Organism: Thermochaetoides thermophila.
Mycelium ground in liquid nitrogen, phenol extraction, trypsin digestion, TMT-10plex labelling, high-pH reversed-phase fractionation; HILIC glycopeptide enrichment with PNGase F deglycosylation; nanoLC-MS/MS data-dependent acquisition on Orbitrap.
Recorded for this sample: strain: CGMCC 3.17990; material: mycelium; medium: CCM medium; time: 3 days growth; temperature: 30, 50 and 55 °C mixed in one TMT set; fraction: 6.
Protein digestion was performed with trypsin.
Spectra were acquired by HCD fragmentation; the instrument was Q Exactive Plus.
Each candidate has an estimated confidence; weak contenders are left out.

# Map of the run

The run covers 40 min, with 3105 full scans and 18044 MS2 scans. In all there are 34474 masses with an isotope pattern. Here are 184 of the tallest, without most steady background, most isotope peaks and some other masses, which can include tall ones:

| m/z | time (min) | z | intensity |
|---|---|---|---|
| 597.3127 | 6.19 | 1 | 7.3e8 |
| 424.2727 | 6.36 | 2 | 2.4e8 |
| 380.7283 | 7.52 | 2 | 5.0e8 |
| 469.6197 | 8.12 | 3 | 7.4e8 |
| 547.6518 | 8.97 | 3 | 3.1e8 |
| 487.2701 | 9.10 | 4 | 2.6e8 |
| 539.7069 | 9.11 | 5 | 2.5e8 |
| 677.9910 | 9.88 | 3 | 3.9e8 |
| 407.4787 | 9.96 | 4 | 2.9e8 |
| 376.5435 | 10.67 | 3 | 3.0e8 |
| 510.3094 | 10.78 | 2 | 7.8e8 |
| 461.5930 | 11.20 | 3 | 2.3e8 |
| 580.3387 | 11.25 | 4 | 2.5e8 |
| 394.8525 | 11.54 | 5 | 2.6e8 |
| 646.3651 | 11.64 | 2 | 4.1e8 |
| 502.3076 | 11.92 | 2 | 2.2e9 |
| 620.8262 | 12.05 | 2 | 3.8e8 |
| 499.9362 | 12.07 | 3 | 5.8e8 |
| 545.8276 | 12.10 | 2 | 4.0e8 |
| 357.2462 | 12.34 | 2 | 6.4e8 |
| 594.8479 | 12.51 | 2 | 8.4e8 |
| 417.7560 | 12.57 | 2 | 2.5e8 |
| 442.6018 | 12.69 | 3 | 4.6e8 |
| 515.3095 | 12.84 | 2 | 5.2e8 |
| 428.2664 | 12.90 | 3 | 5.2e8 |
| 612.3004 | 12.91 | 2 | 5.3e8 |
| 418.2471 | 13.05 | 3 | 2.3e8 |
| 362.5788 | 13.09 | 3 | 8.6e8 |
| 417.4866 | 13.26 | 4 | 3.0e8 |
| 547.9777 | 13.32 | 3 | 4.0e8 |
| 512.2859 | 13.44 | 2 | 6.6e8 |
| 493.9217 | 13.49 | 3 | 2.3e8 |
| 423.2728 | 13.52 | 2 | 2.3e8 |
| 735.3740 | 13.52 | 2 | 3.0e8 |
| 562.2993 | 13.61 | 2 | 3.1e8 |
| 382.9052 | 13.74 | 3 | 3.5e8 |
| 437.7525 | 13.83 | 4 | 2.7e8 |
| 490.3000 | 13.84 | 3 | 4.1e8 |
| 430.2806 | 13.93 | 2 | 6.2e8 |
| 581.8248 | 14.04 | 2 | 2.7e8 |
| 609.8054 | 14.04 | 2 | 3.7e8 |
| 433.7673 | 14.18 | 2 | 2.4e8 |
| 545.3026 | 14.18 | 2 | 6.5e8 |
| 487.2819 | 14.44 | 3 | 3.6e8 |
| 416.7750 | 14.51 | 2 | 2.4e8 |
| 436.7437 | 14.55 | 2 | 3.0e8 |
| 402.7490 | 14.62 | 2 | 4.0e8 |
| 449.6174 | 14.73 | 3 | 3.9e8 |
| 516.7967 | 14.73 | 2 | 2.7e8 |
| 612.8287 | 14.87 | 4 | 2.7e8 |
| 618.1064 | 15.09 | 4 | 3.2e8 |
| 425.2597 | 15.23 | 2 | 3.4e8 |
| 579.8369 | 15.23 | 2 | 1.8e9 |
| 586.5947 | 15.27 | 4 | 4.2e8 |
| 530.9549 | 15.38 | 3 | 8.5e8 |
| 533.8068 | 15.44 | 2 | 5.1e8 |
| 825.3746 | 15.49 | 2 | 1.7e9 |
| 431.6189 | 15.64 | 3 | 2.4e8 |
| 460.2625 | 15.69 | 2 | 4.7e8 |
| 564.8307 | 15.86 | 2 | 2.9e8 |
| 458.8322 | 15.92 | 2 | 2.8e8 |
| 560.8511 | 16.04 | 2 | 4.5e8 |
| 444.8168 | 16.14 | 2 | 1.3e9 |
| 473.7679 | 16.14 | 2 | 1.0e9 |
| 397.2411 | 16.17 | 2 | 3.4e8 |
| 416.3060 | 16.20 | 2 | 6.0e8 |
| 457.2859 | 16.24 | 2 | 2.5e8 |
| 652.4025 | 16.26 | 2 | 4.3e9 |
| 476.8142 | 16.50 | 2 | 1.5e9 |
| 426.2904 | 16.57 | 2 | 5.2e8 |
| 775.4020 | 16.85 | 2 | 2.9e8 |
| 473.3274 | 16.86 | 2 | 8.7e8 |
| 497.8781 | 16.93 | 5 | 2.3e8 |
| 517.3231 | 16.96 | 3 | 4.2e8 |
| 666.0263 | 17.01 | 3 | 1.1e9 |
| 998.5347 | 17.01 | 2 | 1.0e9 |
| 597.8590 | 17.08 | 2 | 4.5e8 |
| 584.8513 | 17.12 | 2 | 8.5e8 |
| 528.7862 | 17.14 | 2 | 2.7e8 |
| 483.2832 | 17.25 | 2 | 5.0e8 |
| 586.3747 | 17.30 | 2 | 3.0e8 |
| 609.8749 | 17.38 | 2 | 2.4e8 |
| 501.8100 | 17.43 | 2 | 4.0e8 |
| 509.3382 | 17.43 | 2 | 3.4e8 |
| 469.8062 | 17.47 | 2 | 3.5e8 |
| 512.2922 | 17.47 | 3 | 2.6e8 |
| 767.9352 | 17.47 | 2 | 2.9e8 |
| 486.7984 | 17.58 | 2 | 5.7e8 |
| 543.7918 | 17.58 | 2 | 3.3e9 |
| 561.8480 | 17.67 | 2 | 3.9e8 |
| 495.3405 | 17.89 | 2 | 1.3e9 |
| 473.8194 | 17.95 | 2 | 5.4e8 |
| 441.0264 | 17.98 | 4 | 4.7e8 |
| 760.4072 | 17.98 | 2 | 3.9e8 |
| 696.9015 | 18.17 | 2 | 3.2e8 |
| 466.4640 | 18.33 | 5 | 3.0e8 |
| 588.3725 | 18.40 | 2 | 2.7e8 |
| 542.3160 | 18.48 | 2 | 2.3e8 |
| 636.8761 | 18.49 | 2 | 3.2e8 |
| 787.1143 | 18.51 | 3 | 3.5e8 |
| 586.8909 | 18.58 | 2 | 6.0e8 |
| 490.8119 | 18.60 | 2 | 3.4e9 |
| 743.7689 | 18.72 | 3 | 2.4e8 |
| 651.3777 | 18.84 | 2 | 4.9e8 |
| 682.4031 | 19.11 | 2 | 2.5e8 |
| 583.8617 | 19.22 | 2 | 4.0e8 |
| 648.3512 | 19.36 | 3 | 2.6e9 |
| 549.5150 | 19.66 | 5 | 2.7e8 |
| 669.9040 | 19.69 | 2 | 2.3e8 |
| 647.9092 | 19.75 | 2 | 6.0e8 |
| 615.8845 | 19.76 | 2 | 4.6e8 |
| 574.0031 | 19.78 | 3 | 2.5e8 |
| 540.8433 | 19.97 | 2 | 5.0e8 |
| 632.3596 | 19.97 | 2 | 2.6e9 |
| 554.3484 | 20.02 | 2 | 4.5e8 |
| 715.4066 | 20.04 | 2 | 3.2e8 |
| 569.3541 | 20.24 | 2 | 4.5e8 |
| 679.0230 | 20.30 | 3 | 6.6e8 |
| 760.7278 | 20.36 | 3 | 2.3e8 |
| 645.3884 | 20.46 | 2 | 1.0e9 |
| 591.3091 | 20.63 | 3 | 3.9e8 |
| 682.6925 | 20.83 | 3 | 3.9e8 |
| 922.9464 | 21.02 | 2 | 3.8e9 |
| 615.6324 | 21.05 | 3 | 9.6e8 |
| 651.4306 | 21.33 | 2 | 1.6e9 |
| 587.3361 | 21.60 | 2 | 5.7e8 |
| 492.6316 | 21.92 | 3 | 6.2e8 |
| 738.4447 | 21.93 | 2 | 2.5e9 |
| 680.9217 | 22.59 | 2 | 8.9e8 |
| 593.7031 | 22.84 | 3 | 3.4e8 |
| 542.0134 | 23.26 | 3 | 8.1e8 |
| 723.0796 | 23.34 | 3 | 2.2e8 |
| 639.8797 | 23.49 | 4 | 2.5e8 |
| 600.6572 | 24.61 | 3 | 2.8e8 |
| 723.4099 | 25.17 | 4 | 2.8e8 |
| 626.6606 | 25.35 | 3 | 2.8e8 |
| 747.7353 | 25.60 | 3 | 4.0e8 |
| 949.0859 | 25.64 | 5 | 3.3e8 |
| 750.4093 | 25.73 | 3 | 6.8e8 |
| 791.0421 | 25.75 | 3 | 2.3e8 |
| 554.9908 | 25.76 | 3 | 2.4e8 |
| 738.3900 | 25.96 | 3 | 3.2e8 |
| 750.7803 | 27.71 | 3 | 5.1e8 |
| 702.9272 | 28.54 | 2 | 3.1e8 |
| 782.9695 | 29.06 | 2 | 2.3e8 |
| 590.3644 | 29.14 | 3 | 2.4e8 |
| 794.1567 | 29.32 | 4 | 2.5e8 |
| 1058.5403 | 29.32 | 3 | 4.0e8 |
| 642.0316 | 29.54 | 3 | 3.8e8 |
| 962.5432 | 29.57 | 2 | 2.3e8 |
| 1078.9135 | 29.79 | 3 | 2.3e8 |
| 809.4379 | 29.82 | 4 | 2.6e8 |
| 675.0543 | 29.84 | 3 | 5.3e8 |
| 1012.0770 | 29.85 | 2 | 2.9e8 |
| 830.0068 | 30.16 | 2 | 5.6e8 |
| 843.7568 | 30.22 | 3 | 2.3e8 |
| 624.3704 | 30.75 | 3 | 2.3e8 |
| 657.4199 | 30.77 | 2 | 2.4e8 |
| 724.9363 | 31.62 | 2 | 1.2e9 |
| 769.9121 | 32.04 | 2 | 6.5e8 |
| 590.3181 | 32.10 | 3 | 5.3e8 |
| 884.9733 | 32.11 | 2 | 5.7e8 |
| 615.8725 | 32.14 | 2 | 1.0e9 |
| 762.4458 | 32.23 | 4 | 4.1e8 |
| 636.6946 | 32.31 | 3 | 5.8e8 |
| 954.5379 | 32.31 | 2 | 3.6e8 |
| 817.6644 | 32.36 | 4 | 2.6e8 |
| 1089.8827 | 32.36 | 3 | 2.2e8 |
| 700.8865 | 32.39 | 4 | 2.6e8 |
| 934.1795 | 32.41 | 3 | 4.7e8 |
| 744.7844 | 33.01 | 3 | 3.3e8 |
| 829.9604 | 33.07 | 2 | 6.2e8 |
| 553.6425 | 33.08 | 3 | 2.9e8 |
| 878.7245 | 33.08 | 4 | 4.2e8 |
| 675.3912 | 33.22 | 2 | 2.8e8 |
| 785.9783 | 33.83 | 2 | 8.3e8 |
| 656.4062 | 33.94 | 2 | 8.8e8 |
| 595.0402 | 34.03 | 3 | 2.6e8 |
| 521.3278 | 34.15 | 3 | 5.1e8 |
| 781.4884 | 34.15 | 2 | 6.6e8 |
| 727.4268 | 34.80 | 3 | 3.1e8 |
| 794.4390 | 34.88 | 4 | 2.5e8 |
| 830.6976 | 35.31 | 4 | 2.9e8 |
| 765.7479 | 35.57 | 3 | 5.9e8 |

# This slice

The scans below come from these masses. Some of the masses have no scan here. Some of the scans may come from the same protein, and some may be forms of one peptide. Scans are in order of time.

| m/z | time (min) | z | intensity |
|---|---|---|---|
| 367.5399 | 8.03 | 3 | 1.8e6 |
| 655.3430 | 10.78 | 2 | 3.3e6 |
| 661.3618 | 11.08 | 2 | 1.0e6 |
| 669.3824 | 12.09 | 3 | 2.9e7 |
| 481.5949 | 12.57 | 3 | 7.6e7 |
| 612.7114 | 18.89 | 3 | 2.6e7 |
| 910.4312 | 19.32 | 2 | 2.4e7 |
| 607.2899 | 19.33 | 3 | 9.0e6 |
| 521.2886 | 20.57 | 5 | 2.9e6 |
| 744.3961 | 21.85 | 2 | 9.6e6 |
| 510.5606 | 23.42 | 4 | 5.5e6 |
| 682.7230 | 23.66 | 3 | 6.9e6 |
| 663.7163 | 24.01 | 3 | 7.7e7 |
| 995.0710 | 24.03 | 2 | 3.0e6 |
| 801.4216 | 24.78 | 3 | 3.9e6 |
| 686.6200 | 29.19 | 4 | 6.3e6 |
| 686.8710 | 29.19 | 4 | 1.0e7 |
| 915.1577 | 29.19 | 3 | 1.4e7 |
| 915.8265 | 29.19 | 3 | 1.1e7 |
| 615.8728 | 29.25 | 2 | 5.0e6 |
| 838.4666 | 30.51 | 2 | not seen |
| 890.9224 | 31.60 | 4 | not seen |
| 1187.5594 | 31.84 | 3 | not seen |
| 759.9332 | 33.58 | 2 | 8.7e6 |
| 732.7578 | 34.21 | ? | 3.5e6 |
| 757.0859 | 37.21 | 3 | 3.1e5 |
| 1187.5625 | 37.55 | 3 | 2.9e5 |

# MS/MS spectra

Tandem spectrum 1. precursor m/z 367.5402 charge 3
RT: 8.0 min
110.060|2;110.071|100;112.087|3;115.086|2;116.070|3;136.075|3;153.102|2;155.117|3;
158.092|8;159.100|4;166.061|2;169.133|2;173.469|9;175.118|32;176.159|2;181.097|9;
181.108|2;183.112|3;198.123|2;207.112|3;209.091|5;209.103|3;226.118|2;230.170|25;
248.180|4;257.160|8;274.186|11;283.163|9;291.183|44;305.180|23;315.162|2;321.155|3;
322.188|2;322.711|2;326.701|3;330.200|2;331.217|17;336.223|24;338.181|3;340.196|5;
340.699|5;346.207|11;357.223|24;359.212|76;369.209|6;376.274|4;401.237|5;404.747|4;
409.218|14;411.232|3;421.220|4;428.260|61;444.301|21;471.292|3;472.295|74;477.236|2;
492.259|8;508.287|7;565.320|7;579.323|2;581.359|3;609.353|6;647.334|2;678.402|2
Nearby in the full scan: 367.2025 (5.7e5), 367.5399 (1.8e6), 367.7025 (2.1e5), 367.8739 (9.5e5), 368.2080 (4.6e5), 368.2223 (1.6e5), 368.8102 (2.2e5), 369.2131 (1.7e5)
Peptide matches:
1. [+229.1629]-ELHAM[+15.9949]VR (0.99)
Source protein: Zn(2)-C6 fungal-type domain-containing protein (CTHT_0050850, G0SD53, Chaetomium thermophilum)
Fragment assignments: 110.071 Imm-H, 112.087 Imm-R-NH3, 158.092 y1-NH3, 175.118 y1, 181.108 internal-HA-CO, 209.103 internal-HA, 230.170 intact tag, 257.160 y2-NH3, 274.186 y2, 283.163 y5-CH4SO++, 305.180 b3++, 315.162 y5++, 322.188 internal-LHA, 331.217 a1, 340.699 b4++, 346.207 precursor-CH4SO+++, 357.223 y3-CH4SO, 359.212 b1, 421.220 y3, 428.260 y4-CH4SO, 444.301 a2, 472.295 b2, 492.259 y4, 565.320 y5-CH4SO, 581.359 a3, 609.353 b3, 678.402 y6-CH4SO

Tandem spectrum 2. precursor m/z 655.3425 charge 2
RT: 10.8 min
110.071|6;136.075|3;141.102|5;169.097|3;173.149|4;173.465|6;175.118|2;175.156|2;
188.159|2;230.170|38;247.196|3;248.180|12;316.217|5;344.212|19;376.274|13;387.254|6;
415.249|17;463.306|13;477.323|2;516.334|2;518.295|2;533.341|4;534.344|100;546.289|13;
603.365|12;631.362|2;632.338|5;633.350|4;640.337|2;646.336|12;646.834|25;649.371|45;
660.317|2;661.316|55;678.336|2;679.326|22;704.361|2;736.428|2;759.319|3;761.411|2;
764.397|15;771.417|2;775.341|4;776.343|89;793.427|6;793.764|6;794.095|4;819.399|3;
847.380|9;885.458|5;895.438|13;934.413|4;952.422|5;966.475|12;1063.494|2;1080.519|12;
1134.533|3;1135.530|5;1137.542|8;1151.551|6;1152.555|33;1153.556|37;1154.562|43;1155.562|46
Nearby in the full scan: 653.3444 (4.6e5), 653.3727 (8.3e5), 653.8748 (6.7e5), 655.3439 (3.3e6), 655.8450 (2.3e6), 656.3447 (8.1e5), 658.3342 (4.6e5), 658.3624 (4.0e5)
Peptide matches:
1. [+229.1629]-NAMDN[+0.9840]ASK[+229.1629] (0.99)
Source protein: ATP synthase subunit gamma (CTHT_0057740, G0SCM3, Chaetomium thermophilum)
Fragment assignments: 230.170 intact tag, 316.217 a1, 344.212 b1, 376.274 y1, 387.254 a2, 415.249 b2, 463.306 y2, 516.334 y3-H2O, 518.295 a3, 534.344 y3, 546.289 b3, 631.362 y4-H2O, 632.338 y4-NH3, 646.336 precursor-H2O++, 646.834 precursor-NH3++, 649.371 y4, 661.316 b4, 759.319 b5-NH3, 764.397 y5, 776.343 b5, 847.380 b6, 895.438 y6, 934.413 b7, 966.475 y7

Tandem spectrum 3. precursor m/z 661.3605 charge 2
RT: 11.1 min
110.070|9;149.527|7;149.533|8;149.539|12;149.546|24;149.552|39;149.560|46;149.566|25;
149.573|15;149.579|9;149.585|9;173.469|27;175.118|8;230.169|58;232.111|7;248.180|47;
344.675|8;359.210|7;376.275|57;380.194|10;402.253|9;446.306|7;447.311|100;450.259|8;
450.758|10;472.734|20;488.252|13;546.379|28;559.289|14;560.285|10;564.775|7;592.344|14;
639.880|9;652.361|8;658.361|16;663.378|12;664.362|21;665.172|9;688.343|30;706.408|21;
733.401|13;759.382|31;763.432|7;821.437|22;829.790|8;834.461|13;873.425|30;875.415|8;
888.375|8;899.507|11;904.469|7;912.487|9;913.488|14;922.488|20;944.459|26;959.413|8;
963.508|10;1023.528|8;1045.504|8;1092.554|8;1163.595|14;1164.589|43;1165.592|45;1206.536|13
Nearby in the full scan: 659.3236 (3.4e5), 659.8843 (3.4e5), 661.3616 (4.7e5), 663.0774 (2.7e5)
Peptide matches:
1. [+229.1629]-EEAVGC[+57.0215]AK[+229.1629] (0.99)
Source protein: SWM histone demethylase complex-like protein (CTHT_0057750, G0SCM4, Chaetomium thermophilum)
Fragment assignments: 230.169 intact tag, 359.210 b1, 376.275 y1, 447.311 y2, 488.252 b2, 559.289 b3, 652.361 precursor-H2O++, 658.361 b4, 664.362 y4, 763.432 y5, 834.461 y6, 875.415 b6, 963.508 y7

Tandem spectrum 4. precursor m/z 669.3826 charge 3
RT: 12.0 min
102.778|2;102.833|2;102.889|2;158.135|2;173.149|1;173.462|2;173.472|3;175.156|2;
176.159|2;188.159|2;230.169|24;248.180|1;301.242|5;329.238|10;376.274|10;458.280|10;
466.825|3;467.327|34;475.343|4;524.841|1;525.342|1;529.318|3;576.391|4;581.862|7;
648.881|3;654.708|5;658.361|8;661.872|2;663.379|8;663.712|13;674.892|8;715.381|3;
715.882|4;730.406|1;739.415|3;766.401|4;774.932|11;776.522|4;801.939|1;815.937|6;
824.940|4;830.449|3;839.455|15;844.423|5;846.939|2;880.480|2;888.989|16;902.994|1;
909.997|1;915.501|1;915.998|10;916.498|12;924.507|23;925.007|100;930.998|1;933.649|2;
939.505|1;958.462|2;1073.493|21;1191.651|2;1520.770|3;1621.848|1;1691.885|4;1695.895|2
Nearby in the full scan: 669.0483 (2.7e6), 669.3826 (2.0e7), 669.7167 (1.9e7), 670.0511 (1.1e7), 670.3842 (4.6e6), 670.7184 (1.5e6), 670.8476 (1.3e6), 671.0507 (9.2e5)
Peptide matches:
1. [+229.1629]-VEAEGENDK[+229.1629]TVK[+229.1629] (0.99)
Source protein: Heat shock protein hsp90-like protein (CTHT_0068330, G0SH15, Chaetomium thermophilum)
Fragment assignments: 230.169 intact tag, 301.242 a1, 329.238 b1, 376.274 y1, 458.280 b2, 467.327 y4++, 475.343 y2, 524.841 y5++, 525.342 y5++ isotope, 529.318 b3, 576.391 y3, 581.862 y6++, 658.361 b4, 663.379 precursor-H2O+++, 663.712 precursor-NH3+++, 674.892 y8++, 715.381 b5, 715.882 b9++, 730.406 y9-H2O++, 739.415 y9++, 766.401 b10++, 774.932 y10++, 815.937 b11++, 830.449 y11-H2O++, 839.455 y11++, 844.423 b6, 933.649 y4, 958.462 b7, 1073.493 b8

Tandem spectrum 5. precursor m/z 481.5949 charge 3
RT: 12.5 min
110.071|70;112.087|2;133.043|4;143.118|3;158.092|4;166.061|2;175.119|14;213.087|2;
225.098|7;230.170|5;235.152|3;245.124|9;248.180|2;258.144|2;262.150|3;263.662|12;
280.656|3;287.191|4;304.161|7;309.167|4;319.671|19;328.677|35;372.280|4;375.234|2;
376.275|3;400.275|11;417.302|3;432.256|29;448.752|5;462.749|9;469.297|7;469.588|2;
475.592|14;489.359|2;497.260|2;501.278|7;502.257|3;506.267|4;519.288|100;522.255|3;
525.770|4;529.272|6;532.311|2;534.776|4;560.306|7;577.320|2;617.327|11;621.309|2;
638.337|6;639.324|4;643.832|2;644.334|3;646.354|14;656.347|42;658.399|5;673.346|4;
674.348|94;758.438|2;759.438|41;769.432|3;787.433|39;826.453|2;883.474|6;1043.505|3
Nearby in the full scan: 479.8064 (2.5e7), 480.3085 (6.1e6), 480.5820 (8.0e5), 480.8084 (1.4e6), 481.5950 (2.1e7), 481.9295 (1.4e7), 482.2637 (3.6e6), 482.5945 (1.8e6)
Peptide matches:
1. [+229.1629]-GLC[+57.0215]GGIHSGLSR (0.99)
Source protein: ATP synthase subunit gamma (CTHT_0057740, G0SCM3, Chaetomium thermophilum)
Fragment assignments: 110.071 Imm-H, 112.087 Imm-R-NH3, 133.043 Imm-C(cam), 158.092 y1-NH3, 175.119 y1, 225.098 internal-HS, 230.170 intact tag, 245.124 y2-NH3, 258.144 internal-SGL, 262.150 y2, 287.191 b1, 319.671 y6-H2O++, 328.677 y6++, 372.280 a2, 375.234 y3, 400.275 b2, 432.256 y4, 462.749 b7++, 475.592 precursor-H2O+++, 497.260 b8-H2O++, 501.278 y5-H2O, 502.257 y5-NH3, 506.267 b8++, 519.288 y5, 522.255 y10++, 525.770 b9-H2O++, 532.311 a3, 534.776 b9++, 560.306 b3, 617.327 b4, 638.337 y6-H2O, 639.324 y6-NH3, 646.354 a5, 656.347 y6, 674.348 b5, 759.438 a6, 769.432 y7, 787.433 b6, 826.453 y8, 883.474 y9, 1043.505 y10

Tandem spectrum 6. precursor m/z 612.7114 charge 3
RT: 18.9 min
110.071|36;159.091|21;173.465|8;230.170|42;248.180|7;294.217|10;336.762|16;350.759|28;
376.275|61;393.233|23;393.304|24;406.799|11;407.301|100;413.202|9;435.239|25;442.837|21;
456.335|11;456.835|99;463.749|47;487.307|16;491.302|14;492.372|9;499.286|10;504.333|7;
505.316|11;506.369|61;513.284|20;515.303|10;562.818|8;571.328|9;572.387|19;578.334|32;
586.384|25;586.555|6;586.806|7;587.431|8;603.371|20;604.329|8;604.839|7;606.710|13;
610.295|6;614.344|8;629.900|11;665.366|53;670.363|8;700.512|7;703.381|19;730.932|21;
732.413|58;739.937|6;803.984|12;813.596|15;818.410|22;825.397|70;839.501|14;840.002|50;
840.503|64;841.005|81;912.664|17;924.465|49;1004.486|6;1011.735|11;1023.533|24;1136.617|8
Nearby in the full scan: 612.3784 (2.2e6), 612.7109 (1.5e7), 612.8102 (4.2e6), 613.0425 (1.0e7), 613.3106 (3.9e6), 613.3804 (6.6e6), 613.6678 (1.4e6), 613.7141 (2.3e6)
Peptide matches:
1. [+229.1629]-K[+229.1629]LLVVC[+57.0215]SSDK[+229.1629] (0.99)
Source protein: ATP synthase subunit gamma (CTHT_0057740, G0SCM3, Chaetomium thermophilum)
Fragment assignments: 230.170 intact tag, 294.217 b1++, 350.759 b2++, 376.275 y1, 407.301 b3++, 413.202 y5++, 456.835 b4++, 491.302 y2, 506.369 b5++, 578.334 y3, 586.384 b6++, 587.431 b1, 606.710 precursor-H2O+++, 629.900 b7++, 665.366 y4, 700.512 b2, 730.932 b9++, 813.596 b3, 825.397 y5, 912.664 b4, 924.465 y6, 1011.735 b5, 1023.533 y7, 1136.617 y8

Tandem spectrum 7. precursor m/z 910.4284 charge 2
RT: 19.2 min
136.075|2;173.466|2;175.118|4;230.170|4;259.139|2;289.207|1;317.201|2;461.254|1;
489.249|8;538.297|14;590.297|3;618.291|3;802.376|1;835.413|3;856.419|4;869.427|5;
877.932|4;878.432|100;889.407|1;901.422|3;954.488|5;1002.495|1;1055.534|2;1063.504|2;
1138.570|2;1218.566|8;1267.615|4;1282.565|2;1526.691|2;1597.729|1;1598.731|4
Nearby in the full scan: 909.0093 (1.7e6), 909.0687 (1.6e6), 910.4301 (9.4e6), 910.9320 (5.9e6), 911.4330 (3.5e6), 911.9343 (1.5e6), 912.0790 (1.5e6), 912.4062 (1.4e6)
Peptide matches:
1. [+229.1629]-SGDEM[+15.9949]TSLTDYVTR (0.99)
Source protein: Heat shock protein hsp90-like protein (CTHT_0068330, G0SH15, Chaetomium thermophilum)
Fragment assignments: 136.075 Imm-Y, 175.118 y1, 230.170 intact tag, 259.139 y2-NH3, 289.207 a1, 317.201 b1, 461.254 a3, 489.249 b3, 538.297 y4, 590.297 a4, 618.291 b4, 802.376 b6-CH4SO, 878.432 precursor-CH4SO++, 889.407 b7-CH4SO, 901.422 precursor-H2O++, 954.488 y8, 1002.495 b8-CH4SO, 1055.534 y9, 1138.570 y10-CH4SO, 1218.566 b10-CH4SO, 1267.615 y11-CH4SO, 1282.565 b10, 1526.691 b12-H2O

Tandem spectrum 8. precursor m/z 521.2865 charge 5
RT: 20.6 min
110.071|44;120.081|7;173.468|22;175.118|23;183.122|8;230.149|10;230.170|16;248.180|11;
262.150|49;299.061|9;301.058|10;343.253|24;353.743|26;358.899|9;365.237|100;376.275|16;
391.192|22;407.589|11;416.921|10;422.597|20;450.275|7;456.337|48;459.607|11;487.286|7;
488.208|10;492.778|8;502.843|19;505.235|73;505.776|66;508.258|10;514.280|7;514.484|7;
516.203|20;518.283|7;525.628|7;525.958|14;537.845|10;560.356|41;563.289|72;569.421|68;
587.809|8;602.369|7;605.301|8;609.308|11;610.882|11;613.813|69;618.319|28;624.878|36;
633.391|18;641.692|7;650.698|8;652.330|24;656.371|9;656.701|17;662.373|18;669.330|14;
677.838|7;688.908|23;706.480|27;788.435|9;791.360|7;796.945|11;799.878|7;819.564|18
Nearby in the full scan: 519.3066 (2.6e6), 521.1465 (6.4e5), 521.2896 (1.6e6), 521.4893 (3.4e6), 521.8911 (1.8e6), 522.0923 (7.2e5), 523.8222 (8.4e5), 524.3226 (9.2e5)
Peptide matches:
1. [+229.1629]-IILHLK[+229.1629]DEQTD[+57.0215]YLNESR (0.15)
2. [+229.1629]-IILHLK[+229.1629]D[+57.0215]EQTDYLNESR (0.15)
3. [+229.1629]-IILHLK[+229.1629]DE[+57.0215]QTDYLNESR (0.10)
Source protein: Heat shock protein hsp90-like protein (CTHT_0068330, G0SH15, Chaetomium thermophilum), if the peptide is right
Fragment assignments for the leading candidate: 110.071 Imm-H, 175.118 y1, 230.170 intact tag, 262.150 y2, 343.253 b1, 353.743 b4++, 391.192 y3, 456.337 b2, 488.208 y4-NH3, 505.235 y4, 569.421 b3, 618.319 y5, 662.373 b12+++, 706.480 b4, 819.564 b5

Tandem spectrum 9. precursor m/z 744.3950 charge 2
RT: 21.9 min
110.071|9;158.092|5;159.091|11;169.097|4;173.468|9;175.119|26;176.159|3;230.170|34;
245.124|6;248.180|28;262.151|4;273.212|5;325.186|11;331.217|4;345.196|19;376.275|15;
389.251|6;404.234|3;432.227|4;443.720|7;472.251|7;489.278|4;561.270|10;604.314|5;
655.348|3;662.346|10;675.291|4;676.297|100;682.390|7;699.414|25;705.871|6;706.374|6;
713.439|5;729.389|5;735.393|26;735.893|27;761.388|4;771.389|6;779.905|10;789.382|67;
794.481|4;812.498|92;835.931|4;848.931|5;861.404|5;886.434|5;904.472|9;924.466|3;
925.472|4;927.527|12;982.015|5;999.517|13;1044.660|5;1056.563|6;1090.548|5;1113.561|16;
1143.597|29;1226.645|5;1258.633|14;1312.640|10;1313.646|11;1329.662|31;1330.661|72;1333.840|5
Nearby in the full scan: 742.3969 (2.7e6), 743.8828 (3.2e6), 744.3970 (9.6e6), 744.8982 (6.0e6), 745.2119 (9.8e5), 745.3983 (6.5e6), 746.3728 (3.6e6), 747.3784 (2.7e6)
Peptide matches:
1. [+229.1629]-DSEDLPLNLSR (0.99)
Source protein: Heat shock protein hsp90-like protein (CTHT_0068330, G0SH15, Chaetomium thermophilum)
Fragment assignments: 158.092 y1-NH3, 175.119 y1, 230.170 intact tag, 245.124 y2-NH3, 262.151 y2, 325.186 internal-PLN, 345.196 b1, 404.234 a2, 432.227 b2, 472.251 y4-NH3, 489.278 y4, 561.270 b3, 676.297 b4, 682.390 y6-NH3, 699.414 y6, 735.393 precursor-H2O++, 735.893 precursor-H2O++ isotope, 761.388 a5, 789.382 b5, 794.481 y7-H2O, 812.498 y7, 886.434 b6, 927.527 y8, 999.517 b7, 1056.563 y9, 1113.561 b8, 1143.597 y10, 1226.645 b9

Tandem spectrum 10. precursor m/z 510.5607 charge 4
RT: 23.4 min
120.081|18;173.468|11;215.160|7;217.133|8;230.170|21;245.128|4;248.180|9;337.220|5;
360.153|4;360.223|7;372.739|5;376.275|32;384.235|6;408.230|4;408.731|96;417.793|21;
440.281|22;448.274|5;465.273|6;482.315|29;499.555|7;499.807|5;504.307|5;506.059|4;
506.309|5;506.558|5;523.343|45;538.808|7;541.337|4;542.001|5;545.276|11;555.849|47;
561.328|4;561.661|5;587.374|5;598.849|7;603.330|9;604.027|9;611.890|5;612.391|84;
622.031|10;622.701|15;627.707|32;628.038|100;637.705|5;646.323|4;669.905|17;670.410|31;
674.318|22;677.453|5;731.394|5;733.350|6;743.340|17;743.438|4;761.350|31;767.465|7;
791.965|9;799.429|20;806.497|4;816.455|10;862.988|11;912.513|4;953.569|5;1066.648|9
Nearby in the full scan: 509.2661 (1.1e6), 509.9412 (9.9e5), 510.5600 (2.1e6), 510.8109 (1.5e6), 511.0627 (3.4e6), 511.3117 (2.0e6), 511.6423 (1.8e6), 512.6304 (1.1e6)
Peptide matches:
1. [+229.1629]-RAPFDLFETK[+229.1629]K[+229.1629] (0.99)
Source protein: Heat shock protein hsp90-like protein (CTHT_0068330, G0SH15, Chaetomium thermophilum)
Fragment assignments: 120.081 Imm-F, 217.133 internal-PF-CO, 230.170 intact tag, 245.128 internal-PF, 360.153 internal-PFD, 376.275 y1, 408.731 b5++, 417.793 y3++, 440.281 b2-NH3, 465.273 b6++, 482.315 y4++, 506.059 precursor-H2O++++, 506.309 precursor-NH3++++, 506.558 precursor-NH3++++ isotope, 538.808 b7++, 555.849 y5++, 603.330 b8++, 612.391 y6++, 669.905 y7++, 743.438 y8++, 791.965 y9++, 799.429 b5-NH3, 816.455 b5, 912.513 b6-NH3

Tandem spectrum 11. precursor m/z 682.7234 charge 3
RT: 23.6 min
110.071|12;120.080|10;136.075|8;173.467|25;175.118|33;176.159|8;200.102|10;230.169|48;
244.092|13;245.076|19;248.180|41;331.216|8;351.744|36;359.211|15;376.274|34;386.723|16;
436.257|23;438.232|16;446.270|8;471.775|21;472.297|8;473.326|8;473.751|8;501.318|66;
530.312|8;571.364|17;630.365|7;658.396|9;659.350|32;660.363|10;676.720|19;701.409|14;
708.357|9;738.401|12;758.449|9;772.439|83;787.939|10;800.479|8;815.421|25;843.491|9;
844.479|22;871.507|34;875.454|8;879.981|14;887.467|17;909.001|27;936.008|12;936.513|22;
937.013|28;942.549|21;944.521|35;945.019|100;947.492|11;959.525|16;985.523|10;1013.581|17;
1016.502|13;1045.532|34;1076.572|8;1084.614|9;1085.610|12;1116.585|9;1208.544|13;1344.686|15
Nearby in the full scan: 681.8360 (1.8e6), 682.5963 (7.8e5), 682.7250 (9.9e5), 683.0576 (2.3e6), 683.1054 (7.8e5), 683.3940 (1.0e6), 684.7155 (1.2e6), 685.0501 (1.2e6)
Peptide matches:
1. [+229.1629]-ELVSNASDALD[+57.0215]K[+229.1629]IR (0.70)
Source protein: Heat shock protein hsp90-like protein (CTHT_0068330, G0SH15, Chaetomium thermophilum), if the peptide is right
Fragment assignments: 175.118 y1, 230.169 intact tag, 331.216 a1, 359.211 b1, 472.297 b2, 501.318 y6++, 571.364 b3, 658.396 b4, 676.720 precursor-H2O+++, 738.401 y11++, 772.439 b5, 787.939 y12++, 800.479 y4-NH3, 844.479 y13++, 879.981 b12++, 936.513 b13++, 937.013 b13++ isotope, 1045.532 b8, 1116.585 b9

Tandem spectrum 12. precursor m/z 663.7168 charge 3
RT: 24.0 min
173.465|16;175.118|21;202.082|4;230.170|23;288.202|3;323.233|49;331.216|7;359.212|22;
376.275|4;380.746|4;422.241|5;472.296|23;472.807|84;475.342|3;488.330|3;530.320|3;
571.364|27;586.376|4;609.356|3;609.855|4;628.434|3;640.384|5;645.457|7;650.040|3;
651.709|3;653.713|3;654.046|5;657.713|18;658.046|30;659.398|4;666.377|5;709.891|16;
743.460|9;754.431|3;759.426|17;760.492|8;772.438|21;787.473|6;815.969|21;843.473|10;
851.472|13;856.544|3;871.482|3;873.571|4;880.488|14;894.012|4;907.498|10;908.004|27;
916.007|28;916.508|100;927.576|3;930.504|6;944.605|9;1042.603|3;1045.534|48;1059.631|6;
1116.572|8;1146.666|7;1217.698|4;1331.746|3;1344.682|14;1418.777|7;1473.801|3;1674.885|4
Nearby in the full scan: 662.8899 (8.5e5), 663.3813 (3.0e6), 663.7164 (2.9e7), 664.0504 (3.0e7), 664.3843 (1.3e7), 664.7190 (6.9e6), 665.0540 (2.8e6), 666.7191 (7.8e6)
Peptide matches:
1. [+229.1629]-ELVSNASDALDK[+229.1629]IR (0.99)
Source protein: Heat shock protein hsp90-like protein (CTHT_0068330, G0SH15, Chaetomium thermophilum)
Fragment assignments: 175.118 y1, 202.082 internal-SN, 230.170 intact tag, 288.202 y2, 323.233 y3++, 331.216 a1, 359.212 b1, 380.746 y4++, 472.296 b2, 472.807 y6++, 530.320 y7++, 571.364 b3, 586.376 internal-LDK[+229.1629], 609.356 y9++, 609.855 y9++ isotope, 628.434 y3-NH3, 640.384 b4-H2O, 645.457 y3, 657.713 precursor-H2O+++, 658.046 precursor-NH3+++, 666.377 y10++, 709.891 y11++, 743.460 y4-NH3, 754.431 b5-H2O, 759.426 y12++, 760.492 y4, 772.438 b5, 815.969 y13++, 843.473 b6, 851.472 b12++, 856.544 y5-NH3, 873.571 y5, 927.576 y6-NH3, 930.504 b7, 944.605 y6, 1042.603 y7-NH3, 1045.534 b8, 1059.631 y7, 1116.572 b9, 1146.666 y8, 1217.698 y9, 1331.746 y10, 1344.682 b11, 1418.777 y11

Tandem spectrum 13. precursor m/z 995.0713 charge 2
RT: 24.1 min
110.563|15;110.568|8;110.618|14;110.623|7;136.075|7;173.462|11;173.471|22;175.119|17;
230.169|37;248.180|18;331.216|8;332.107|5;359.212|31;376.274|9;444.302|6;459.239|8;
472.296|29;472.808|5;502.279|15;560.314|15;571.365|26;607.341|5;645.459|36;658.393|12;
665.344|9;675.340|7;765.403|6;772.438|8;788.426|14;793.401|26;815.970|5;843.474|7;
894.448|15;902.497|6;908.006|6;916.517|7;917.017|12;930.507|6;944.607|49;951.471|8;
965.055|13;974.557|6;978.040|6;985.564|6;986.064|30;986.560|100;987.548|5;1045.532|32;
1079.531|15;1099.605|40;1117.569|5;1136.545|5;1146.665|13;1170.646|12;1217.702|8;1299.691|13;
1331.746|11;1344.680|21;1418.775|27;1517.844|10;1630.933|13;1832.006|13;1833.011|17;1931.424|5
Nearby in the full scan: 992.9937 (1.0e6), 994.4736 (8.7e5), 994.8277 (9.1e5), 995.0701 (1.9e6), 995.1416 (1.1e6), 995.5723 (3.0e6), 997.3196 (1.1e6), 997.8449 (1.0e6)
Same neutral mass as scan 12, at another charge and at about the same time. Shared peaks include that scan's y1, y3, y6, y8, y9, y10, y11 and y13++.
Peptide matches:
1. [+229.1629]-ELVSNASDALDK[+229.1629]IR (0.99)
Source protein: Heat shock protein hsp90-like protein (CTHT_0068330, G0SH15, Chaetomium thermophilum)
Fragment assignments: 175.119 y1, 230.169 intact tag, 331.216 a1, 359.212 b1, 444.302 a2, 472.296 b2, 571.365 b3, 645.459 y3, 658.393 b4, 772.438 b5, 815.970 y13++, 843.474 b6, 930.507 b7, 944.607 y6, 986.064 precursor-H2O++, 986.560 precursor-NH3++, 1045.532 b8, 1146.665 y8, 1217.702 y9, 1331.746 y10, 1344.680 b11, 1418.775 y11, 1517.844 y12, 1630.933 y13

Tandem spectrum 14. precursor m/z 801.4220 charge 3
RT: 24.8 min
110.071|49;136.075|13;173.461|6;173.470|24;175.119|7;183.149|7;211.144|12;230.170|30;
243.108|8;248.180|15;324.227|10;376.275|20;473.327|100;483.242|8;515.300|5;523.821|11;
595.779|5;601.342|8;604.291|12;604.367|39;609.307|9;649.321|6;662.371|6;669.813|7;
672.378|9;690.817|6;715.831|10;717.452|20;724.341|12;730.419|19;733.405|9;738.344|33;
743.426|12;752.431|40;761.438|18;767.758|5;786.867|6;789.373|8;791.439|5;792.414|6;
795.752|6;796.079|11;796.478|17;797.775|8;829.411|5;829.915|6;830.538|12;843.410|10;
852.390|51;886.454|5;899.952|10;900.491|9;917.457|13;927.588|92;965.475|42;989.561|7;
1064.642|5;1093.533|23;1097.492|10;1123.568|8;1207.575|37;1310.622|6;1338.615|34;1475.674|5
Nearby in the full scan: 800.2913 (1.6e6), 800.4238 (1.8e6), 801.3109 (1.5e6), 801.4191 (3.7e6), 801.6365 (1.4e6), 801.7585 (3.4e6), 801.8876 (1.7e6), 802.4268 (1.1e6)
Peptide matches:
1. [+229.1629]-SYEENIQNMHPLIMPK[+229.1629] (0.99)
Source protein: Zn(2)-C6 fungal-type domain-containing protein (CTHT_0050850, G0SD53, Chaetomium thermophilum)
Fragment assignments: 110.071 Imm-H, 136.075 Imm-Y, 183.149 internal-PL-CO, 211.144 internal-PL, 230.170 intact tag, 243.108 internal-QN, 324.227 internal-PLI, 376.275 y1, 473.327 y2, 604.367 y3, 609.307 b3, 717.452 y4, 738.344 b4, 786.867 b11++, 795.752 precursor-NH3+++, 796.079 precursor-NH3+++ isotope, 830.538 y5, 843.410 b12++, 852.390 b5, 899.952 b13++, 927.588 y6, 965.475 b6, 1064.642 y7, 1093.533 b7, 1207.575 b8, 1310.622 a9, 1338.615 b9, 1475.674 b10

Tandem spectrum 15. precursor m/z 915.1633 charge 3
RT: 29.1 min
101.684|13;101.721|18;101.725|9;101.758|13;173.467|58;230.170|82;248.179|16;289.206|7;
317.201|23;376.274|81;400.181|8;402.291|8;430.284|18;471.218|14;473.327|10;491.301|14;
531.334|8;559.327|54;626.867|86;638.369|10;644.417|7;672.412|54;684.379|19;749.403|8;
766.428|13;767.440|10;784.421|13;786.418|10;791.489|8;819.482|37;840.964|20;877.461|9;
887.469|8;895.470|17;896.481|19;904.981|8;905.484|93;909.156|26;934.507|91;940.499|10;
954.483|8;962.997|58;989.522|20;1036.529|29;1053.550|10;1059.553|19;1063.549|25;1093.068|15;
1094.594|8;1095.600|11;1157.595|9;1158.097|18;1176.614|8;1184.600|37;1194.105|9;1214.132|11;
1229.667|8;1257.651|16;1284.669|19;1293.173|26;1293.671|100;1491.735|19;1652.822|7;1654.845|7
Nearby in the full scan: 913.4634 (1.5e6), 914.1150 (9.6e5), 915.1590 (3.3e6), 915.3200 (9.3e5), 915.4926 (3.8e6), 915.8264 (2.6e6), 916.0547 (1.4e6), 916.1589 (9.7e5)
Peptide matches:
1. [+229.1629]-SLELFN[+0.9840]EIAEDK[+229.1629]EQFDK[+229.1629] (0.90)
Source protein: Heat shock protein hsp90-like protein (CTHT_0068330, G0SH15, Chaetomium thermophilum)
Fragment assignments: 230.170 intact tag, 289.206 a1, 317.201 b1, 376.274 y1, 402.291 a2, 430.284 b2, 491.301 y2, 531.334 a3, 559.327 b3, 626.867 y6++, 638.369 y3, 644.417 a4, 672.412 b4, 684.379 y7++, 749.403 y4-NH3, 766.428 y4, 784.421 y9++, 791.489 a5, 819.482 b5, 840.964 y10++, 877.461 y5-H2O, 895.470 y5, 896.481 y11-H2O++, 905.484 y11++, 909.156 precursor-H2O+++, 934.507 b6, 954.483 y12-NH3++, 962.997 y12++, 989.522 b13++, 1036.529 y13++, 1053.550 b14++, 1063.549 b7, 1093.068 y14++, 1157.595 y15++, 1158.097 y15++ isotope, 1184.600 b16++, 1214.132 y16++, 1229.667 b9-H2O, 1491.735 b11

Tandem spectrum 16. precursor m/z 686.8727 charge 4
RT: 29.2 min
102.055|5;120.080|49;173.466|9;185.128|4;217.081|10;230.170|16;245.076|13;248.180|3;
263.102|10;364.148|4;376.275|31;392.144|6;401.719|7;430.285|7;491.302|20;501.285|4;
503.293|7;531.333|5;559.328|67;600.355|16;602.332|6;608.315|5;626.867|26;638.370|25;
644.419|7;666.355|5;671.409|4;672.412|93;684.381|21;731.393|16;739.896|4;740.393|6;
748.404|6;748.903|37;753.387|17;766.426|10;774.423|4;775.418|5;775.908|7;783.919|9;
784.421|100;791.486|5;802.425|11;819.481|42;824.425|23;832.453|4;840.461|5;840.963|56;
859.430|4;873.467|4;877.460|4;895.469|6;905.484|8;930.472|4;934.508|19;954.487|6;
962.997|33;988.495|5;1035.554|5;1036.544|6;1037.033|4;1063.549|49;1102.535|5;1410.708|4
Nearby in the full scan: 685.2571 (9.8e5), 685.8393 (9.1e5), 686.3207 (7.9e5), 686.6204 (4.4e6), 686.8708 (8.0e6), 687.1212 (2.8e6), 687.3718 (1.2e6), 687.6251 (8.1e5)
Peptide matches:
1. [+229.1629]-SLELFN[+0.9840]EIAEDK[+229.1629]EQFDK[+229.1629] as its M+1 isotope (0.90)
Source protein: Heat shock protein hsp90-like protein (CTHT_0068330, G0SH15, Chaetomium thermophilum)
Fragment assignments: 102.055 Imm-E, 120.080 Imm-F, 185.128 internal-IA, 217.081 internal-N[+0.9840]E-CO, 230.170 intact tag, 245.076 internal-N[+0.9840]E, 263.102 internal-FN[+0.9840], 376.275 y1, 392.144 internal-FN[+0.9840]E, 430.285 b2, 491.302 y2, 531.333 a3, 559.328 b3, 602.332 internal-EDK[+229.1629], 626.867 y6++, 638.370 y3, 644.419 a4, 672.412 b4, 684.381 y7++, 739.896 y8-H2O++, 740.393 y8-NH3++, 748.903 y8++, 766.426 y4, 775.418 y9-H2O++, 775.908 y9-NH3++, 784.421 y9++, 791.486 a5, 819.481 b5, 832.453 y10-NH3++, 840.963 y10++, 877.460 y5-H2O, 895.469 y5, 905.484 y11++, 934.508 b6, 954.487 y12-NH3++, 962.997 y12++, 1035.554 a7, 1063.549 b7

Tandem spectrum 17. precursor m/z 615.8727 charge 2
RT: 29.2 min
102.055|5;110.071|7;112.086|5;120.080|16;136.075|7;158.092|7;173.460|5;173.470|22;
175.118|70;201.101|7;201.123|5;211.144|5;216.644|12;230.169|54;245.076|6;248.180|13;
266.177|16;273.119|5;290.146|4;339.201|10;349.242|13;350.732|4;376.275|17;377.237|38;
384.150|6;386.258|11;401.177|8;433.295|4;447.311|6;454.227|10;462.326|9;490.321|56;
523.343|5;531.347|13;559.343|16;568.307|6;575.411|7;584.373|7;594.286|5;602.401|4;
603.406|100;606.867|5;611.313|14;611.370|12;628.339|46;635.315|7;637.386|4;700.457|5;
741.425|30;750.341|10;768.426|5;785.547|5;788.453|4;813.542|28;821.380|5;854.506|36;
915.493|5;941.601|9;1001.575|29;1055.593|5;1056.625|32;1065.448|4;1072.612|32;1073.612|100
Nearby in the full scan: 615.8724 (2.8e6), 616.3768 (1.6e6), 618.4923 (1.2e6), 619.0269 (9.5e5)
Peptide matches:
1. [+229.1629]-FLLPLQDR (0.99)
Source protein: Zn(2)-C6 fungal-type domain-containing protein (CTHT_0015780, G0S229, Chaetomium thermophilum)
Fragment assignments: 112.086 Imm-R-NH3, 120.080 Imm-F, 158.092 y1-NH3, 175.118 y1, 211.144 internal-LP, 230.169 intact tag, 273.119 y2-NH3, 290.146 y2, 339.201 internal-PLQ, 349.242 a1, 377.237 b1, 401.177 y3-NH3, 454.227 internal-PLQD, 462.326 a2, 490.321 b2, 575.411 a3, 603.406 b3, 606.867 precursor-H2O++, 611.313 y5-NH3, 628.339 y5, 700.457 b4, 741.425 y6, 785.547 a5, 813.542 b5, 854.506 y7, 941.601 b6, 1056.625 b7

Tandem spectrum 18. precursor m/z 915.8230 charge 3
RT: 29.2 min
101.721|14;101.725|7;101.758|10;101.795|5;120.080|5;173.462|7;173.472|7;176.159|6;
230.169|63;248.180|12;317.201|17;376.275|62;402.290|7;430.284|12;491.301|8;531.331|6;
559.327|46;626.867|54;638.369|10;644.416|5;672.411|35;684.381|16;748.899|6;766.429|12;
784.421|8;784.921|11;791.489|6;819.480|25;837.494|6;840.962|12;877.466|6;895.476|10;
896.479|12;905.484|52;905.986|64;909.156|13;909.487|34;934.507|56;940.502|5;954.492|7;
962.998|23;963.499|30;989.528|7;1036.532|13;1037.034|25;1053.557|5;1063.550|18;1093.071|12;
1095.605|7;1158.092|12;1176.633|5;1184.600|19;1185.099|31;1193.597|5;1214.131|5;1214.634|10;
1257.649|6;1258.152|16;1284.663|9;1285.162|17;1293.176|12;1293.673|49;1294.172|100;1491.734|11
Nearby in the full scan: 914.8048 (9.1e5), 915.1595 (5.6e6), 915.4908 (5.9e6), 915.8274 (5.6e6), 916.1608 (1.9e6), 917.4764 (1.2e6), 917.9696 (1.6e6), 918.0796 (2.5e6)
Peptide matches:
1. [+229.1629]-SLELFN[+0.9840]EIAEDK[+229.1629]EQFDK[+229.1629] as its M+2 isotope (0.90)
Source protein: Heat shock protein hsp90-like protein (CTHT_0068330, G0SH15, Chaetomium thermophilum)
Fragment assignments: 120.080 Imm-F, 230.169 intact tag, 317.201 b1, 376.275 y1, 402.290 a2, 430.284 b2, 491.301 y2, 531.331 a3, 559.327 b3, 626.867 y6++, 638.369 y3, 644.416 a4, 672.411 b4, 684.381 y7++, 748.899 y8++, 766.429 y4, 784.421 y9++, 784.921 y9++ isotope, 791.489 a5, 819.480 b5, 840.962 y10++, 877.466 y5-H2O, 895.476 y5, 896.479 y11-H2O++, 905.484 y11++, 905.986 y11++ isotope, 909.156 precursor-H2O+++, 909.487 precursor-NH3+++, 934.507 b6, 954.492 y12-NH3++, 962.998 y12++, 963.499 y12++ isotope, 989.528 b13++, 1036.532 y13++, 1037.034 y13++ isotope, 1053.557 b14++, 1063.550 b7, 1093.071 y14++, 1176.633 b8, 1184.600 b16++, 1185.099 b16++ isotope, 1214.131 y16++, 1214.634 y16++ isotope, 1491.734 b11

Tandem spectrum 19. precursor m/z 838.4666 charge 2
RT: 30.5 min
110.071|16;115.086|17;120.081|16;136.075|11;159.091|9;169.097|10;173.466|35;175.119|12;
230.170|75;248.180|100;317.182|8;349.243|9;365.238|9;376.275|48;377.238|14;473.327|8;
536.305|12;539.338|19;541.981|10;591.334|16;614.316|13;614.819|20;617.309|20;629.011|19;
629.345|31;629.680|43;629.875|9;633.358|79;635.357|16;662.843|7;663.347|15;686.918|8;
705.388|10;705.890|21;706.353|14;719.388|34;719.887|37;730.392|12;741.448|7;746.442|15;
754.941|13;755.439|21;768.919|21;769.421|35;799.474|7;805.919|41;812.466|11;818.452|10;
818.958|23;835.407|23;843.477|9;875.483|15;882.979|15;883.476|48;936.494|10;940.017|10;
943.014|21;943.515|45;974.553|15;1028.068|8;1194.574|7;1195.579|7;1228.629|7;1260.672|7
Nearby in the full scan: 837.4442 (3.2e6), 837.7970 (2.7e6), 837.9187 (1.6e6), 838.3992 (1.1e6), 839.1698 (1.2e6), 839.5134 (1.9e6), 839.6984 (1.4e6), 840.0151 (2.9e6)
Peptide matches: no reliable match

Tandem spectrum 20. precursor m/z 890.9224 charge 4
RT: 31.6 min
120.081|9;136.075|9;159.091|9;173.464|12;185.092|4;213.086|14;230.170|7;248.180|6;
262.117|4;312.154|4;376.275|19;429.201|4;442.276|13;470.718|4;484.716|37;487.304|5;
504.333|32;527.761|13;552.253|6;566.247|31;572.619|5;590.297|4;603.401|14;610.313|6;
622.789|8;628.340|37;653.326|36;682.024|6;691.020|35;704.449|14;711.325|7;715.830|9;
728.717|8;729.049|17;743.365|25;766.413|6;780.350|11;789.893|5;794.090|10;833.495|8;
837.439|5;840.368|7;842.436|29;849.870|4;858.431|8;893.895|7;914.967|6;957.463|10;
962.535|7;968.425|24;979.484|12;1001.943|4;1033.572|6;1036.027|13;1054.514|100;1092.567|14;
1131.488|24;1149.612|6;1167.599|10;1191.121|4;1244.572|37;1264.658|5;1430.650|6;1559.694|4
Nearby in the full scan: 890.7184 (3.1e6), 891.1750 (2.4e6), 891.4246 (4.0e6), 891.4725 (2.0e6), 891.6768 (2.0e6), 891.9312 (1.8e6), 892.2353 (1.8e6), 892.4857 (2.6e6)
Peptide matches:
1. [+229.1629]-HNDDEQYIWESSAGGTFNIIPDVN[+0.9840]GEPLGR (0.90)
Source protein: Heat shock protein hsp90-like protein (CTHT_0068330, G0SH15, Chaetomium thermophilum)
Fragment assignments: 120.081 Imm-F, 136.075 Imm-Y, 159.091 Imm-W, 185.092 internal-PD-CO, 213.086 internal-PD, 230.170 intact tag, 262.117 internal-FN, 312.154 internal-PDV, 442.276 y4, 470.718 y9-NH3++, 484.716 b6++, 527.761 y10++, 566.247 b7++, 622.789 b8++, 628.340 y6, 711.325 b4, 715.830 b9++, 743.365 y7, 780.350 b10++, 840.368 b5, 842.436 y8, 893.895 b13-H2O++, 957.463 y9, 968.425 b6, 1054.514 y10, 1131.488 b7, 1167.599 y11, 1244.572 b8, 1430.650 b9, 1559.694 b10

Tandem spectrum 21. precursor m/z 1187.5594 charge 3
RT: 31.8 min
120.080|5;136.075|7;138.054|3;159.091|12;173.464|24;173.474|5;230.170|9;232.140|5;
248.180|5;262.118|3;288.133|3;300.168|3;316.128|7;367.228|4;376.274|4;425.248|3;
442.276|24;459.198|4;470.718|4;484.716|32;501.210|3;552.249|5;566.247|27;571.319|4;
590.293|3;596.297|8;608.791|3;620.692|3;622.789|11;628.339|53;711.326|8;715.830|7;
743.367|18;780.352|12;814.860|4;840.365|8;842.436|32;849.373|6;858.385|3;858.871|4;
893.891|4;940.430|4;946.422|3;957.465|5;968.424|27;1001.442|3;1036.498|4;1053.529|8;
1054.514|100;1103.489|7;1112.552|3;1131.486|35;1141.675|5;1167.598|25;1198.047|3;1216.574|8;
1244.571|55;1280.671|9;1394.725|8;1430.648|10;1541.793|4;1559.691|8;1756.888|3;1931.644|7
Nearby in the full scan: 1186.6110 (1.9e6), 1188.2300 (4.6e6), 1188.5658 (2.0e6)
Same neutral mass as scan 20, at another charge and at about the same time. The peaks in common include scan 20's b10++, y4, y6, y7, y8, y9, y10 and y11.
Peptide matches:
1. [+229.1629]-HNDDEQYIWESSAGGTFNIIPDVN[+0.9840]GEPLGR (0.99)
Source protein: Heat shock protein hsp90-like protein (CTHT_0068330, G0SH15, Chaetomium thermophilum)
Fragment assignments: 120.080 Imm-F, 136.075 Imm-Y, 159.091 Imm-W, 230.170 intact tag, 232.140 y2, 262.118 internal-FN, 288.133 internal-WE-CO, 300.168 internal-IW, 316.128 internal-WE, 367.228 b1, 425.248 y4-NH3, 442.276 y4, 470.718 y9-NH3++, 484.716 b6++, 566.247 b7++, 571.319 y5, 596.297 b3, 622.789 b8++, 628.339 y6, 711.326 b4, 715.830 b9++, 743.367 y7, 780.352 b10++, 814.860 b11-H2O++, 840.365 b5, 842.436 y8, 858.871 b12-NH3++, 893.891 b13-H2O++, 940.430 y9-NH3, 957.465 y9, 968.424 b6, 1001.442 b16-H2O++, 1036.498 y10-H2O, 1054.514 y10, 1103.489 a7, 1131.486 b7, 1167.598 y11, 1216.574 a8, 1244.571 b8, 1280.671 y12, 1394.725 y13, 1430.648 b9, 1541.793 y14, 1559.691 b10, 1756.888 y17

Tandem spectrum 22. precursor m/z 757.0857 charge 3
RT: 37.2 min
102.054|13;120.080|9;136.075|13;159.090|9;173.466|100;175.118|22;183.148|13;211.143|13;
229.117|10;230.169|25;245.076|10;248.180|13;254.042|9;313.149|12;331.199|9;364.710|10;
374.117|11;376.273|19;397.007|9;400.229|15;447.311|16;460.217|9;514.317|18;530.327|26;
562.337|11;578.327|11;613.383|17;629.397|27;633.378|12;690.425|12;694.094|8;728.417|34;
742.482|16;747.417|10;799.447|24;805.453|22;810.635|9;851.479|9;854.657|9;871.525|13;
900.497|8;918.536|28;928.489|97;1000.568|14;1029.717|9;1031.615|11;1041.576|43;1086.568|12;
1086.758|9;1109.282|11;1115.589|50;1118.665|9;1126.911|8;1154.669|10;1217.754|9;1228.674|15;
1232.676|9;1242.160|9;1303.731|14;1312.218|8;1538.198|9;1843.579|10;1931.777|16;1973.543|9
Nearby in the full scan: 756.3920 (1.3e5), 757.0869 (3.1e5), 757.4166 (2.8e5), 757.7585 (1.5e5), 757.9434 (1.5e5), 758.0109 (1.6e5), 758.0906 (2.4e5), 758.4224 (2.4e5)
Peptide matches:
1. [+229.1629]-VGQVDAELLDEELVELLR (0.99)
Source protein: Putative peroxisome assembly protein (CTHT_0058690, G0SCX3, Chaetomium thermophilum)
Fragment assignments: 102.054 Imm-E, 175.118 y1, 230.169 intact tag, 374.117 internal-DEE, 514.317 b3, 530.327 y4, 613.383 b4, 629.397 y5, 728.417 b5, 742.482 y6, 799.447 b6, 871.525 y7, 900.497 a7, 928.489 b7, 1000.568 y8, 1041.576 b8, 1115.589 y9, 1154.669 b9, 1228.674 y10

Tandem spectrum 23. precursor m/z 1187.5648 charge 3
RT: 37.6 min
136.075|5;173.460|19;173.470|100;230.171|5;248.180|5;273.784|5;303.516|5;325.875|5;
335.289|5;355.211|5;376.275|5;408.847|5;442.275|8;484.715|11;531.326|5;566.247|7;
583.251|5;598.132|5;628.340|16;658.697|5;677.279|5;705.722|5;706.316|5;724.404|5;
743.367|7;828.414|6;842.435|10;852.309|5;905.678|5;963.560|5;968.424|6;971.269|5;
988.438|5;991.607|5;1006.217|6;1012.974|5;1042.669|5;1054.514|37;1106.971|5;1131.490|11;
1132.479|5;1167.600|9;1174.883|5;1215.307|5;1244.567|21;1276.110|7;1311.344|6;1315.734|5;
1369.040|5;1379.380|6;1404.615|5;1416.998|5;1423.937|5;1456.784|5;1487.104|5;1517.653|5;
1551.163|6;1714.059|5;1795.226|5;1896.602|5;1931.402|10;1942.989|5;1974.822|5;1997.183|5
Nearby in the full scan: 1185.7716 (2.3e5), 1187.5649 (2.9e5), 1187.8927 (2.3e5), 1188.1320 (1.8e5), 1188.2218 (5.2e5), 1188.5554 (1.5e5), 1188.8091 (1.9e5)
The same neutral mass as scan 20, at another charge, but 6 min later. Recurring here: that scan's b7++, b8, y4, y6, y7, y8, y10 and y11.
Peptide matches:
1. [+229.1629]-HNDDEQYIWESSAGGTFNIIPDVN[+0.9840]GEPLGR (0.90)
Source protein: Heat shock protein hsp90-like protein (CTHT_0068330, G0SH15, Chaetomium thermophilum)
Fragment assignments: 136.075 Imm-Y, 230.171 intact tag, 442.275 y4, 484.715 b6++, 566.247 b7++, 628.340 y6, 743.367 y7, 842.435 y8, 968.424 b6, 1054.514 y10, 1131.490 b7, 1132.479 b18-NH3++, 1167.600 y11, 1244.567 b8

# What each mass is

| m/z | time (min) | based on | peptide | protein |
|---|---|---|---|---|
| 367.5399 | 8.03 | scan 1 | [+229.1629]-ELHAM[+15.9949]VR | Zn(2)-C6 fungal-type domain-containing protein (G0SD53) |
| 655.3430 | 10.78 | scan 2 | [+229.1629]-NAMDN[+0.9840]ASK[+229.1629] | ATP synthase subunit gamma (G0SCM3) |
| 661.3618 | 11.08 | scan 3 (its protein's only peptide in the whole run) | [+229.1629]-EEAVGC[+57.0215]AK[+229.1629] | SWM histone demethylase complex-like protein (G0SCM4) (rests on one peptide) |
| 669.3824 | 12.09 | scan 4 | [+229.1629]-VEAEGENDK[+229.1629]TVK[+229.1629] | Heat shock protein hsp90-like protein (G0SH15) |
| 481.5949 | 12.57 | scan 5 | [+229.1629]-GLC[+57.0215]GGIHSGLSR | ATP synthase subunit gamma (G0SCM3) |
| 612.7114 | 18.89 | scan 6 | [+229.1629]-K[+229.1629]LLVVC[+57.0215]SSDK[+229.1629] | ATP synthase subunit gamma (G0SCM3) |
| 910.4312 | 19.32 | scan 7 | [+229.1629]-SGDEM[+15.9949]TSLTDYVTR | Heat shock protein hsp90-like protein (G0SH15) |
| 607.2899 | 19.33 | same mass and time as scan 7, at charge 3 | [+229.1629]-SGDEM[+15.9949]TSLTDYVTR | Heat shock protein hsp90-like protein (G0SH15) |
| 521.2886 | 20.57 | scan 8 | [+229.1629]-IILHLK[+229.1629]DEQTD[+57.0215]YLNESR (only a guess) | Heat shock protein hsp90-like protein (G0SH15), if the peptide is right |
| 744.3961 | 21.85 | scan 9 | [+229.1629]-DSEDLPLNLSR | Heat shock protein hsp90-like protein (G0SH15) |
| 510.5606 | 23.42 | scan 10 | [+229.1629]-RAPFDLFETK[+229.1629]K[+229.1629] | Heat shock protein hsp90-like protein (G0SH15) |
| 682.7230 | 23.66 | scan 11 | [+229.1629]-ELVSNASDALD[+57.0215]K[+229.1629]IR (uncertain) | Heat shock protein hsp90-like protein (G0SH15), if the peptide is right |
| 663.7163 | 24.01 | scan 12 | [+229.1629]-ELVSNASDALDK[+229.1629]IR | Heat shock protein hsp90-like protein (G0SH15) |
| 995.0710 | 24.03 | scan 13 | [+229.1629]-ELVSNASDALDK[+229.1629]IR | Heat shock protein hsp90-like protein (G0SH15) |
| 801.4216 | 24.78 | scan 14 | [+229.1629]-SYEENIQNMHPLIMPK[+229.1629] | Zn(2)-C6 fungal-type domain-containing protein (G0SD53) |
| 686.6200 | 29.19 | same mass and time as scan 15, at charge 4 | [+229.1629]-SLELFN[+0.9840]EIAEDK[+229.1629]EQFDK[+229.1629] | Heat shock protein hsp90-like protein (G0SH15) |
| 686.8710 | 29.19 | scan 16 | [+229.1629]-SLELFN[+0.9840]EIAEDK[+229.1629]EQFDK[+229.1629] as its M+1 isotope | Heat shock protein hsp90-like protein (G0SH15) |
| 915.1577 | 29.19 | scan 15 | [+229.1629]-SLELFN[+0.9840]EIAEDK[+229.1629]EQFDK[+229.1629] | Heat shock protein hsp90-like protein (G0SH15) |
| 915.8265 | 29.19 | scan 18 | [+229.1629]-SLELFN[+0.9840]EIAEDK[+229.1629]EQFDK[+229.1629] as its M+2 isotope | Heat shock protein hsp90-like protein (G0SH15) |
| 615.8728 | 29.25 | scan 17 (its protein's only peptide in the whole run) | [+229.1629]-FLLPLQDR | Zn(2)-C6 fungal-type domain-containing protein (G0S229) (rests on one peptide) |
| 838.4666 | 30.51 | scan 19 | unknown | - |
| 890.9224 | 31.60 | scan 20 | [+229.1629]-HNDDEQYIWESSAGGTFNIIPDVN[+0.9840]GEPLGR | Heat shock protein hsp90-like protein (G0SH15) |
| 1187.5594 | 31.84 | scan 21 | [+229.1629]-HNDDEQYIWESSAGGTFNIIPDVN[+0.9840]GEPLGR | Heat shock protein hsp90-like protein (G0SH15) |
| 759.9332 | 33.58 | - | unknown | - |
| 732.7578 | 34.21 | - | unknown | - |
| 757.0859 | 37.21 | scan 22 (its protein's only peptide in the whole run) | [+229.1629]-VGQVDAELLDEELVELLR | Putative peroxisome assembly protein (G0SCX3) (rests on one peptide) |
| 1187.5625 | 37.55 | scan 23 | [+229.1629]-HNDDEQYIWESSAGGTFNIIPDVN[+0.9840]GEPLGR | Heat shock protein hsp90-like protein (G0SH15) |

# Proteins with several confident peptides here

- Scans 1 and 14: 2 peptides of Zn(2)-C6 fungal-type domain-containing protein (CTHT_0050850, G0SD53, Chaetomium thermophilum). These scans cover residues 497-519 of its 1236 residues.
- Scans 2, 5 and 6: 3 peptides of ATP synthase subunit gamma (CTHT_0057740, G0SCM3, Chaetomium thermophilum). These scans cover residues 94-115 and 253-260 of its 298 residues.
- Scans 4, 7, 9, 10, 12, 13, 15, 16, 18, 20, 21 and 23: 7 peptides of Heat shock protein hsp90-like protein (CTHT_0068330, G0SH15, Chaetomium thermophilum). These scans cover residues 34-47, 141-170, 327-337, 371-381, 401-417, 451-464 and 630-641 of its 709 residues. Scans 8 and 11 may belong here too.